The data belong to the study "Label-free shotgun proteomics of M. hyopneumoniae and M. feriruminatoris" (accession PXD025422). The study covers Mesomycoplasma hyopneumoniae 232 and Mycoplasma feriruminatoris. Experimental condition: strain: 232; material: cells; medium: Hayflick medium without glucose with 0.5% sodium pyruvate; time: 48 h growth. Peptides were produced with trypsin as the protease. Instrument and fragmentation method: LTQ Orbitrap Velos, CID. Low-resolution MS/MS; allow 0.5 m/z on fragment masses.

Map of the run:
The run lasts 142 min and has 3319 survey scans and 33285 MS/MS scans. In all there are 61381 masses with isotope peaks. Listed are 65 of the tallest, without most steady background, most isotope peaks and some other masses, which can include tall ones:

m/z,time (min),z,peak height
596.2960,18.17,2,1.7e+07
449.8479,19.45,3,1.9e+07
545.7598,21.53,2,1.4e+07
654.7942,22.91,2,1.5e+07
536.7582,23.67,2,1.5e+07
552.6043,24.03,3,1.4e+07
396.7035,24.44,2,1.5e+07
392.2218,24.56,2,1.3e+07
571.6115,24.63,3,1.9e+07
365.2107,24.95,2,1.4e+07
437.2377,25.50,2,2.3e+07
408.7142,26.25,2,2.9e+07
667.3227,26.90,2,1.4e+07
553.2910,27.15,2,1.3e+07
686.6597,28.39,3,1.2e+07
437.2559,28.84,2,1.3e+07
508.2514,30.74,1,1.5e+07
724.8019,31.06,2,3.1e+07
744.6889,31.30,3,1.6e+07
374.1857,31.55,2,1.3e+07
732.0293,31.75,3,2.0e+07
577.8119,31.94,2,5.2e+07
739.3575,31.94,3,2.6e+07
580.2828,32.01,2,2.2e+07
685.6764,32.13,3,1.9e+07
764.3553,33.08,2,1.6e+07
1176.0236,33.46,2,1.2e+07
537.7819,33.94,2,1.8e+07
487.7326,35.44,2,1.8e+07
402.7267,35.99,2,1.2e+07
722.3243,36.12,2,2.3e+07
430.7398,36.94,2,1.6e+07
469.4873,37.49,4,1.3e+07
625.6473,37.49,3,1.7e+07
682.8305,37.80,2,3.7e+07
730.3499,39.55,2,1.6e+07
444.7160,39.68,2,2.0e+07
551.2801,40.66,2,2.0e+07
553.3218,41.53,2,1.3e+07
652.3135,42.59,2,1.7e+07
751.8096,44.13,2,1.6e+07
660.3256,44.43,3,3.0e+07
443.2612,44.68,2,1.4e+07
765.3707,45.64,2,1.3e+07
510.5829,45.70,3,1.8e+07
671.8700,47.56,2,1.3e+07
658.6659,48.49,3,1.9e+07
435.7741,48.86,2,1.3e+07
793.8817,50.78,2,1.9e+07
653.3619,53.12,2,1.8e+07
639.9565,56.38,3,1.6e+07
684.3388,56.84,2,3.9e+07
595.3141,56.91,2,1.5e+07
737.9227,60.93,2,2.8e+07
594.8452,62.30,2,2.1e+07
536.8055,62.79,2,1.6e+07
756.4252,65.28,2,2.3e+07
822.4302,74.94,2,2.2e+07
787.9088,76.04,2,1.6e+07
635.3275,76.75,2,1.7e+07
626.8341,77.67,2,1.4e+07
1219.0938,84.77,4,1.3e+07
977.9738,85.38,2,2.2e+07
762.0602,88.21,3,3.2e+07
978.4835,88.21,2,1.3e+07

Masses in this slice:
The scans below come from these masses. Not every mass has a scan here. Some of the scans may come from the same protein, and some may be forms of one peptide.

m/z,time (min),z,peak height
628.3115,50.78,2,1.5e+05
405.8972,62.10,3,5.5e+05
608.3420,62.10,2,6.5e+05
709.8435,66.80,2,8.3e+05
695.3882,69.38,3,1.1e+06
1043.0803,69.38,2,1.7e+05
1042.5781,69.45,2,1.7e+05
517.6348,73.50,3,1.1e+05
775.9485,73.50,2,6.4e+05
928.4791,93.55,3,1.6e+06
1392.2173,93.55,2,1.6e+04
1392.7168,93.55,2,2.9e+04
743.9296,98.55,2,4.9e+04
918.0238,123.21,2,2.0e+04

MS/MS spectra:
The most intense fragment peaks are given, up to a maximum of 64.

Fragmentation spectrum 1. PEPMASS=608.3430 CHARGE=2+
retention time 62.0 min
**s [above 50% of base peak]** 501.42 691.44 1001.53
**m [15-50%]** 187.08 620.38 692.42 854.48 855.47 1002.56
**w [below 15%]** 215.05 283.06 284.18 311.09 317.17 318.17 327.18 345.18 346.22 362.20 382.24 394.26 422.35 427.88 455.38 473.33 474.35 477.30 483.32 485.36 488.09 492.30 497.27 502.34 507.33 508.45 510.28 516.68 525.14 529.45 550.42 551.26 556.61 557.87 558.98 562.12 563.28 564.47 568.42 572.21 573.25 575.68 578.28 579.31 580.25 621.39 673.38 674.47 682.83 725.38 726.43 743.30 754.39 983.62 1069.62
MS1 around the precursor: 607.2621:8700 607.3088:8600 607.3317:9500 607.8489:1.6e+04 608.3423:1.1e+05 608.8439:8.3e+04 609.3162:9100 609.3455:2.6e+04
Peak assignments:
mz,ion
345.18,y3
473.33,y4
620.38,y5
691.44,y6
854.48,y7
1001.53,y8
501.42,y8++
557.87,y9++
215.05,b2
362.20,b3
743.30,b6
1069.62,b9
327.18,y3-H2O
455.38,y4-H2O
673.38,y6-H2O
983.62,y8-H2O
507.33,b4-H2O
578.28,b5-H2O
725.38,b6-H2O
187.08,a2
497.27,a4
474.35,y4 isotope
579.31,b5-H2O isotope
621.39,y5 isotope
692.42,y6 isotope
726.43,b6-H2O isotope
855.47,y7 isotope
1002.56,y8 isotope
Top candidate: TIFYAFKPTK
ID confidence: 99%
Other contenders: none in contention
Protein: Lppt protein (mhp384, Q600S0, Mesomycoplasma hyopneumoniae)

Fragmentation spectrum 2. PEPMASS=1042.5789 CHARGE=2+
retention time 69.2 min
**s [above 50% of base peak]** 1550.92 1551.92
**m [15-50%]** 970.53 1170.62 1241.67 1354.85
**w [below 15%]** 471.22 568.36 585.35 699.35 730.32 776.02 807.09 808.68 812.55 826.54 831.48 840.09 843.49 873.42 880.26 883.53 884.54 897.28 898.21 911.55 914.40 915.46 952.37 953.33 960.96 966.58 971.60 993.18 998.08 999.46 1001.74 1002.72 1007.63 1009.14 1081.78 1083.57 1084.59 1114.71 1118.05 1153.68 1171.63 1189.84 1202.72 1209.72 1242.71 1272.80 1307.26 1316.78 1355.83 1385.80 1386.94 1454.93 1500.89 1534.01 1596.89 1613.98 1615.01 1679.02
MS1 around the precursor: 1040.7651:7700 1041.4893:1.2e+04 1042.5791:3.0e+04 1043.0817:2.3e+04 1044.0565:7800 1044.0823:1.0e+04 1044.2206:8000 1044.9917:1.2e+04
Peak assignments:
mz,ion
471.22,y4
585.35,y5
699.35,y6
812.55,y7
883.53,y8
970.53,y9
1083.57,y10
1170.62,y11
1241.67,y12
1354.85,y13
1550.92,y15
776.02,y15++
1679.02,y16
840.09,y16++
730.32,b6
843.49,b7
914.40,b8
1001.74,b9
1114.71,b10
1272.80,b12
1385.80,b13
1613.98,b15
568.36,y5-NH3
1153.68,y11-NH3
826.54,b7-NH3
1596.89,b15-NH3
884.54,y8 isotope
915.46,b8 isotope
971.60,y9 isotope
1084.59,y10 isotope
1171.63,y11 isotope
1242.71,y12 isotope
1355.83,y13 isotope
1386.94,b13 isotope
1551.92,y15 isotope
1615.01,b15 isotope
Top candidate: YQNKPVIASISALNNPNLK
ID confidence: 50%
Other contenders: YQNKPVLASISALNNPNLK [50%]
I/L variants: identical fragment masses.
Protein: Lppt protein (mhp384, Q600S0, Mesomycoplasma hyopneumoniae)

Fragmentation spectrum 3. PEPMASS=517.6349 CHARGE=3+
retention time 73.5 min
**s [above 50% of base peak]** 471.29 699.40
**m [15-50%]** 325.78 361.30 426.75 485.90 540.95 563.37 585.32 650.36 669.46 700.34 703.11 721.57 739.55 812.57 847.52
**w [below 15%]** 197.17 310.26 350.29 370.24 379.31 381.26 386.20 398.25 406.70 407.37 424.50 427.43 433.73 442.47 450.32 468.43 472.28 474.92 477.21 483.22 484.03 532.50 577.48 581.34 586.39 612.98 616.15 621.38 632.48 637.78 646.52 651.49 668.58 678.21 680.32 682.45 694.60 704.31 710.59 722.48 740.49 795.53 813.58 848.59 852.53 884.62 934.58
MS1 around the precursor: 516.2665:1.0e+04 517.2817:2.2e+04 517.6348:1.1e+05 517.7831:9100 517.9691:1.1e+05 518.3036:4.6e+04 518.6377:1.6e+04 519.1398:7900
Peak assignments:
mz,ion
471.29,y4
585.32,y5
699.40,y6
812.57,y7
406.70,y7++
442.47,y8++
485.90,y9++
621.38,y12++
678.21,y13++
197.17,b2
310.26,b3
381.26,b4
468.43,b5
581.34,b6
668.58,b7
739.55,b8
370.24,b8++
852.53,b9
426.75,b9++
540.95,b11++
646.52,b13++
703.11,b14++
682.45,y6-NH3
450.32,b5-H2O
563.37,b6-H2O
650.36,b7-H2O
325.78,b7-H2O++
721.57,b8-H2O
361.30,b8-H2O++
472.28,y4 isotope
586.39,y5 isotope
651.49,b7-H2O isotope
700.34,y6 isotope
722.48,b8-H2O isotope
740.49,b8 isotope
813.58,y7 isotope
Top candidate: PVIASISALNNPNLK
ID confidence: 50%
Other contenders: PVLASISALNNPNLK [50%]
I/L variants: identical fragment masses.
Protein: Lppt protein (mhp384, Q600S0, Mesomycoplasma hyopneumoniae)

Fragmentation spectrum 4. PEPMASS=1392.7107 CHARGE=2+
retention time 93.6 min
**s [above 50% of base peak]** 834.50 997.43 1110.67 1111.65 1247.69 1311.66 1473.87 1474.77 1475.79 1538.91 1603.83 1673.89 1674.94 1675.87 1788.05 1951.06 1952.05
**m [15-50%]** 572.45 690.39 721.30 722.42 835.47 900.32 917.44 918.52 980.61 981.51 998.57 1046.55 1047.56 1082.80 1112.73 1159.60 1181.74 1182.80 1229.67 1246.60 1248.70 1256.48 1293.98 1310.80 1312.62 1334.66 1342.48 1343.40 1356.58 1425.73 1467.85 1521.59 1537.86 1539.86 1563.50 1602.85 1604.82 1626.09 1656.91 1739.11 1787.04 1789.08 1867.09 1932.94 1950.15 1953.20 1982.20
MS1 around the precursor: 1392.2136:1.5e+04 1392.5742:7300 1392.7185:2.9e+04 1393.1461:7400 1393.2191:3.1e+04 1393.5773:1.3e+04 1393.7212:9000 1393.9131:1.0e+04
Peak assignments:
mz,ion
690.39,y6
917.44,y8
1046.55,y9
1159.60,y10
1246.60,y11
1473.87,y14
1602.85,y15
1673.89,y16
1787.04,y17
1950.15,y18
1343.40,y25++
722.42,b7
1311.66,b12
1425.73,b14
1538.91,b15
1739.11,b17
1229.67,y11-NH3
1656.91,y16-NH3
1932.94,y18-NH3
980.61,b9-H2O
981.51,b9-NH3
1312.62,b12 isotope
1539.86,b15 isotope
1674.94,y16 isotope
Top candidate: VHLDQ(deam)AGIYLAEGGISLENLSQEQAK
ID confidence: 55%
Other contenders: VHLDQAGIYLAEGGISLENLSQEQAK at M+1 [25%]
Deamidation and a 13C precursor both add about 1 Da.
Protein: Lppt protein (mhp384, Q600S0, Mesomycoplasma hyopneumoniae), if the peptide is right

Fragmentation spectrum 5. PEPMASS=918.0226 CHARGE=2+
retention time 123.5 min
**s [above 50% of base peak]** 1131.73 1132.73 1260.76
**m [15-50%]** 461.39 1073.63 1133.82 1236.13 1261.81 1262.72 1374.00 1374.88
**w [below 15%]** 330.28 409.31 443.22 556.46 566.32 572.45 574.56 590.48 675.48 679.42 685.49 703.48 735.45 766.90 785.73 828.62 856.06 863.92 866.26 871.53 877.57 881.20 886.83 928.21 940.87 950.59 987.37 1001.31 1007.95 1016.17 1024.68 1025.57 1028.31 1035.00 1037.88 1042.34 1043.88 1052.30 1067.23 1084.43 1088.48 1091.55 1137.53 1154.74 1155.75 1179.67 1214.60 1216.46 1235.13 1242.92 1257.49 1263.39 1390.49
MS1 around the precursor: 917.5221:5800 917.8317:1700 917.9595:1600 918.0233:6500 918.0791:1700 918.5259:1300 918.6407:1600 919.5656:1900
Peak assignments:
mz,ion
566.32,y5
679.42,y6
1131.73,y10
1260.76,y11
1374.00,y12
461.39,b4
574.56,b5
703.48,b6
1155.75,b10
330.28,b3-H2O
443.22,b4-H2O
556.46,b5-H2O
685.49,b6-H2O
1024.68,b9-H2O
675.48,a6
1132.73,y10 isotope
1261.81,y11 isotope
1374.88,y12 isotope
Top candidate: FSLLIEPEILLTGFNK at M+1
ID confidence: 90%
Other contenders: none in contention
Protein: Lppt protein (mhp384, Q600S0, Mesomycoplasma hyopneumoniae)

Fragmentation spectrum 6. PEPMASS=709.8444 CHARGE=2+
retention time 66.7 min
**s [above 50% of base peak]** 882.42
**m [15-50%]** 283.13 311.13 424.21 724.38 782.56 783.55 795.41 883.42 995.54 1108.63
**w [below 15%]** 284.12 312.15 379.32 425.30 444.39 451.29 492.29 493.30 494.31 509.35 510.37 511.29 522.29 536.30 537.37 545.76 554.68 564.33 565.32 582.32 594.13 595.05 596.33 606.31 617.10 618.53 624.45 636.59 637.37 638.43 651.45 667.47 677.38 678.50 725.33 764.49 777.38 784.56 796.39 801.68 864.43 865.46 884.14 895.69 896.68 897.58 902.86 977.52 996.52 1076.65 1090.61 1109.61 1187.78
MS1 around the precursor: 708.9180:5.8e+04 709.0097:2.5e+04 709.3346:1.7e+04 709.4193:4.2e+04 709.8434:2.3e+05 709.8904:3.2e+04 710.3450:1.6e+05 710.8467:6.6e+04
Peak assignments:
mz,ion
522.29,y5
637.37,y6
724.38,y7
795.41,y8
882.42,y9
995.54,y10
1108.63,y11
311.13,b2
424.21,b3
537.37,b4
624.45,b5
782.56,b7
777.38,y8-H2O
864.43,y9-H2O
977.52,y10-H2O
1090.61,y11-H2O
606.31,b5-H2O
677.38,b6-H2O
764.49,b7-H2O
283.13,a2
509.35,a4
596.33,a5
667.47,a6
425.30,b3 isotope
638.43,y6 isotope
678.50,b6-H2O isotope
725.33,y7 isotope
783.55,b7 isotope
796.39,y8 isotope
883.42,y9 isotope
996.52,y10 isotope
1109.61,y11 isotope
Top candidate: YFLLSASDNSSSK
ID confidence: 99%
Other contenders: none in contention
Protein: Lppt protein (mhp384, Q600S0, Mesomycoplasma hyopneumoniae)

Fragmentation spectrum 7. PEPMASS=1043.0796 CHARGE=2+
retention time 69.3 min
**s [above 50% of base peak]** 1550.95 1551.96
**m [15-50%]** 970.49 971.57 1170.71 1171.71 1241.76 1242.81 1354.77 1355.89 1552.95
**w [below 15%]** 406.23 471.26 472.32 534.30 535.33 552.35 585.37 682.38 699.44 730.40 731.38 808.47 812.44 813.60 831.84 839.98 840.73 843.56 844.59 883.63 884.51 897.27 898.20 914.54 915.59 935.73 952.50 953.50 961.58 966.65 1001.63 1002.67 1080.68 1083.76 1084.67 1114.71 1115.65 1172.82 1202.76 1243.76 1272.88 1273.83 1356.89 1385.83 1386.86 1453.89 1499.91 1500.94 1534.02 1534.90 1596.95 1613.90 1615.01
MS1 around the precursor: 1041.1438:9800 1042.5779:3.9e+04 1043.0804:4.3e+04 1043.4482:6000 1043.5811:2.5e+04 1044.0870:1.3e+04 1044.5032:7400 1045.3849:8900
Peak assignments:
mz,ion
471.26,y4
585.37,y5
699.44,y6
812.44,y7
883.63,y8
970.49,y9
1083.76,y10
1170.71,y11
1241.76,y12
1354.77,y13
1453.89,y14
1550.95,y15
839.98,y16++
897.27,y17++
406.23,b3
534.30,b4
730.40,b6
843.56,b7
914.54,b8
1001.63,b9
1114.71,b10
1272.88,b12
1385.83,b13
1499.91,b14
1613.90,b15
682.38,y6-NH3
1596.95,b15-NH3
472.32,y4 isotope
731.38,b6 isotope
813.60,y7 isotope
844.59,b7 isotope
884.51,y8 isotope
915.59,b8 isotope
971.57,y9 isotope
1084.67,y10 isotope
1115.65,b10 isotope
1171.71,y11 isotope
1242.81,y12 isotope
1273.83,b12 isotope
1355.89,y13 isotope
1386.86,b13 isotope
1500.94,b14 isotope
1551.96,y15 isotope
1615.01,b15 isotope
Top candidate: YQNKPVIASISALNNPNLK at M+1
ID confidence: 50%
Other contenders: YQNKPVLASISALNNPNLK at M+1 [50%]
I/L variants: identical fragment masses.
Protein: Lppt protein (mhp384, Q600S0, Mesomycoplasma hyopneumoniae)

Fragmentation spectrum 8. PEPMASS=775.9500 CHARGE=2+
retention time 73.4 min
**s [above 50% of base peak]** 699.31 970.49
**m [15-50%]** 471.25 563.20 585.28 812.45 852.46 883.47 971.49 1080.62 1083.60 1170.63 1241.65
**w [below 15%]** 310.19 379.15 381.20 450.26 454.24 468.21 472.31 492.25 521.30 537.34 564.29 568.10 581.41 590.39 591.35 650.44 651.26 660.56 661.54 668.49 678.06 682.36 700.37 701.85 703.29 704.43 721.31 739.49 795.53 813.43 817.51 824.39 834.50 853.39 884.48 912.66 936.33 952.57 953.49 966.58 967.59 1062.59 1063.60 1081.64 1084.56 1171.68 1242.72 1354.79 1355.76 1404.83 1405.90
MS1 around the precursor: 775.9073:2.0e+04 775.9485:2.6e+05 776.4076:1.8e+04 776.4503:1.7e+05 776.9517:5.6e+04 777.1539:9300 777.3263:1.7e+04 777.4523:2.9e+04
Peak assignments:
mz,ion
471.25,y4
585.28,y5
699.31,y6
812.45,y7
883.47,y8
970.49,y9
1083.60,y10
1170.63,y11
1241.65,y12
1354.79,y13
678.06,y13++
310.19,b3
381.20,b4
468.21,b5
581.41,b6
668.49,b7
739.49,b8
852.46,b9
966.58,b10
1080.62,b11
1404.83,b14
454.24,y4-NH3
682.36,y6-NH3
952.57,y9-H2O
953.49,y9-NH3
450.26,b5-H2O
563.20,b6-H2O
650.44,b7-H2O
721.31,b8-H2O
834.50,b9-H2O
1062.59,b11-H2O
1063.60,b11-NH3
472.31,y4 isotope
651.26,b7-H2O isotope
700.37,y6 isotope
813.43,y7 isotope
853.39,b9 isotope
884.48,y8 isotope
967.59,b10 isotope
971.49,y9 isotope
1081.64,b11 isotope
1084.56,y10 isotope
1171.68,y11 isotope
1242.72,y12 isotope
1355.76,y13 isotope
1405.90,b14 isotope
Top candidate: PVIASISALNNPNLK
ID confidence: 50%
Other contenders: PVLASISALNNPNLK [50%]
I/L variants: identical fragment masses.
Protein: Lppt protein (mhp384, Q600S0, Mesomycoplasma hyopneumoniae)

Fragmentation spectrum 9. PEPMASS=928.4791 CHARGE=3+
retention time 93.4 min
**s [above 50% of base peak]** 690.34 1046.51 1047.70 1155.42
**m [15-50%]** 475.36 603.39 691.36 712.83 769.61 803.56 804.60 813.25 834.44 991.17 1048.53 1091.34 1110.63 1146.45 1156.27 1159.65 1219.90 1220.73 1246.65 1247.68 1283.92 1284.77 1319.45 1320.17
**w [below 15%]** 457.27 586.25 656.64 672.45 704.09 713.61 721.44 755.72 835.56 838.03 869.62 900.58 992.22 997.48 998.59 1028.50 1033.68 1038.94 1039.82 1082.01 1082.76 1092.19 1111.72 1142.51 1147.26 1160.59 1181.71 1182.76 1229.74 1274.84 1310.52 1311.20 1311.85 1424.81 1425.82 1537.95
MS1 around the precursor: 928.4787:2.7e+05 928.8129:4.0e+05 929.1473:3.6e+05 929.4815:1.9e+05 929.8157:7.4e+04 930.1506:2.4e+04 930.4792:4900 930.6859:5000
Peak assignments:
mz,ion
475.36,y4
603.39,y5
690.34,y6
803.56,y7
1046.51,y9
1159.65,y10
1246.65,y11
721.44,b7
834.44,b8
997.48,b9
1110.63,b10
1181.71,b11
1424.81,b14
712.83,b14++
1537.95,b15
769.61,b15++
813.25,b16++
869.62,b17++
991.17,b19++
1047.70,b20++
1091.34,b21++
1155.42,b22++
1219.90,b23++
1283.92,b24++
1319.45,b25++
457.27,y4-H2O
586.25,y5-NH3
1028.50,y9-H2O
1142.51,y10-NH3
1229.74,y11-NH3
704.09,b14-H2O++
1082.01,b21-H2O++
691.36,y6 isotope
835.56,b8 isotope
1111.72,b10 isotope
1160.59,y10 isotope
1182.76,b11 isotope
1247.68,y11 isotope
1425.82,b14 isotope
Top candidate: VHLDQAGIYLAEGGISLENLSQEQAK
ID confidence: 99%
Other contenders: none in contention
Protein: Lppt protein (mhp384, Q600S0, Mesomycoplasma hyopneumoniae)

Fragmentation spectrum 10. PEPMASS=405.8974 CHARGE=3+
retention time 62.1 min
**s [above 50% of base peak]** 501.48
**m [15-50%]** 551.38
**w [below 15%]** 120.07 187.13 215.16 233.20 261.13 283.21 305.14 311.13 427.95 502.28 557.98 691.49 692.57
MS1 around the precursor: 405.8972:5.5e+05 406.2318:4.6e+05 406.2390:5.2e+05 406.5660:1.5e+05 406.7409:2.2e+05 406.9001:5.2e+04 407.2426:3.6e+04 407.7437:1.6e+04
The same neutral mass as scan 1, at another charge and at about the same time. Recurring here: scan 1's b2, y6, y8++ and y9++.
Peak assignments:
mz,ion
691.49,y6
501.48,y8++
557.98,y9++
215.16,b2
187.13,a2
120.07,imm. F
692.57,y6 isotope
Top candidate: TIFYAFKPTK
ID confidence: 99%
Other contenders: none in contention
Protein: Lppt protein (mhp384, Q600S0, Mesomycoplasma hyopneumoniae)

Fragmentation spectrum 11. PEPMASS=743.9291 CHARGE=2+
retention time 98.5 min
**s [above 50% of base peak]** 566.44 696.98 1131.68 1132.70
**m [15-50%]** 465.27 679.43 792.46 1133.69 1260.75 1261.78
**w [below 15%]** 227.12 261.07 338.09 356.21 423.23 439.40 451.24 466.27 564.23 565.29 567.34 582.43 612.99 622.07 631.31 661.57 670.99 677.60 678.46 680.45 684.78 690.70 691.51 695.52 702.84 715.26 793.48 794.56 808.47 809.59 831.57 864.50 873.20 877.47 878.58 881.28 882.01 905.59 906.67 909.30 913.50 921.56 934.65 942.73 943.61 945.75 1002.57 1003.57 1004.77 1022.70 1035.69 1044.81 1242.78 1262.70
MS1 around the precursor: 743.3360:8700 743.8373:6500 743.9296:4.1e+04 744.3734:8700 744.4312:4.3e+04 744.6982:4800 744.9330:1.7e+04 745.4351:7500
Peak assignments:
mz,ion
261.07,y2
465.27,y4
679.43,y6
792.46,y7
905.59,y8
1131.68,y10
1260.75,y11
631.31,y11++
227.12,b2
356.21,b3
582.43,b5
695.52,b6
808.47,b7
921.56,b8
1022.70,b9
1242.78,y11-H2O
564.23,b5-H2O
566.44,y5 or y10++
466.27,y4 isotope
680.45,y6 isotope
793.48,y7 isotope
809.59,b7 isotope
906.67,y8 isotope
1132.70,y10 isotope
1261.78,y11 isotope
Top candidate: LIEPEILLTGFNK
ID confidence: 99%
Other contenders: none in contention
Protein: Lppt protein (mhp384, Q600S0, Mesomycoplasma hyopneumoniae)

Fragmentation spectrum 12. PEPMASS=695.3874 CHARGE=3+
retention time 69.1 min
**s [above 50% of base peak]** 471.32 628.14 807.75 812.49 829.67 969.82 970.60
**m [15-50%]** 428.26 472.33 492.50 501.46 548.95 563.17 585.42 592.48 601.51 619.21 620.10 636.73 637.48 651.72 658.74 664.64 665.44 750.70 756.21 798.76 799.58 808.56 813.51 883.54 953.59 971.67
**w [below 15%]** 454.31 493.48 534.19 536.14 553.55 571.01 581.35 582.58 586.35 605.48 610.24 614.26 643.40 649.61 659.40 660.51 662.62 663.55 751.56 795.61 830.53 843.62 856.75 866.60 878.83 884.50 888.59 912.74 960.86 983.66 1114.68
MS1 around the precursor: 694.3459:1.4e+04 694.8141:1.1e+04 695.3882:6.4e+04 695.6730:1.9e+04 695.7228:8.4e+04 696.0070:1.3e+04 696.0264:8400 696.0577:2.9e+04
Peak assignments:
mz,ion
471.32,y4
585.42,y5
812.49,y7
883.54,y8
970.60,y9
501.46,b9++
1114.68,b10
601.51,b11++
750.70,b14++
807.75,b15++
969.82,b18++
454.31,y4-NH3
548.95,b10-H2O++
472.33,y4 isotope
586.35,y5 isotope
813.51,y7 isotope
884.50,y8 isotope
971.67,y9 isotope
Top candidate: YQNKPVIASISALNNPNLK
ID confidence: 50%
Other contenders: YQNKPVLASISALNNPNLK [50%]
I/L variants: identical fragment masses.
Protein: Lppt protein (mhp384, Q600S0, Mesomycoplasma hyopneumoniae)

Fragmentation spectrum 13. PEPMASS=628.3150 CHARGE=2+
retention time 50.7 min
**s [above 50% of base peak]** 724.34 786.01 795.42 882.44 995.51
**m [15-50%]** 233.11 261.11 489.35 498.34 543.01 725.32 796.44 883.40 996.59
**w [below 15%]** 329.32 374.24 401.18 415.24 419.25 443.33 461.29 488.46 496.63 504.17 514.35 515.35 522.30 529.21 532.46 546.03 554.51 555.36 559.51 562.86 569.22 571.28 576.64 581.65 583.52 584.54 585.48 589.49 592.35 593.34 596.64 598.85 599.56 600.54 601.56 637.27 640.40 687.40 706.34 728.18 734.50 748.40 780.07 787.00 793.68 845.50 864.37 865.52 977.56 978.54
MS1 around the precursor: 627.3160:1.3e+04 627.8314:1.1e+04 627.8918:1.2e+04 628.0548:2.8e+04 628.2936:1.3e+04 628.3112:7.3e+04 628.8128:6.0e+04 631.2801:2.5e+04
Compared with scan 6, the neutral mass is about 163.06 Da lighter. Shared peaks include scan 6's y5, y6, y7, y8, y9 and y10. Shifted by that mass: scan 6's b3 to 261.11 (b2 here), b4 to 374.24 (b3 here), b5 to 461.29 (b4 here).
Peak assignments:
mz,ion
522.30,y5
637.27,y6
724.34,y7
795.42,y8
882.44,y9
995.51,y10
498.34,y10++
261.11,b2
374.24,b3
461.29,b4
532.46,b5
734.50,b7
706.34,y7-H2O
864.37,y9-H2O
977.56,y10-H2O
489.35,y10-H2O++
443.33,b4-H2O
514.35,b5-H2O
233.11,a2
725.32,y7 isotope
796.44,y8 isotope
865.52,y9-H2O isotope
883.40,y9 isotope
996.59,y10 isotope
Top candidate: FLLSASDNSSSK
ID confidence: 99%
Other contenders: none in contention
Protein: Lppt protein (mhp384, Q600S0, Mesomycoplasma hyopneumoniae)

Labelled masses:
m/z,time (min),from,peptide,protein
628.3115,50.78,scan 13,FLLSASDNSSSK,mhp384
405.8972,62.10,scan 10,TIFYAFKPTK,mhp384
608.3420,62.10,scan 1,TIFYAFKPTK,mhp384
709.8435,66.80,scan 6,YFLLSASDNSSSK,mhp384
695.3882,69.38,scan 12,YQNKPVIASISALNNPNLK (I or L uncertain),mhp384
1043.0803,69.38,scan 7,YQNKPVIASISALNNPNLK at M+1 (I or L uncertain),mhp384
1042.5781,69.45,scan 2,YQNKPVIASISALNNPNLK (I or L uncertain),mhp384
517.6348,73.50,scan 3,PVIASISALNNPNLK (I or L uncertain),mhp384
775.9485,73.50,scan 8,PVIASISALNNPNLK (I or L uncertain),mhp384
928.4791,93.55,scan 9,VHLDQAGIYLAEGGISLENLSQEQAK,mhp384
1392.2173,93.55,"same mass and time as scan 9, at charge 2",VHLDQAGIYLAEGGISLENLSQEQAK,mhp384
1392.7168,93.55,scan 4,VHLDQ(deam)AGIYLAEGGISLENLSQEQAK (uncertain),"mhp384, if the peptide is right"
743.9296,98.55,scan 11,LIEPEILLTGFNK,mhp384
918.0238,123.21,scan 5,FSLLIEPEILLTGFNK at M+1,mhp384

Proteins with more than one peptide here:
- Scans 1, 2, 3, 5, 6, 7, 8, 9, 10, 11, 12 and 13: 8 peptides of Lppt protein (mhp384, Q600S0, Mesomycoplasma hyopneumoniae). These scans cover residues 665-683, 698-723, 732-741 and 750-778 of its 957 residues. Scan 4 may belong here too.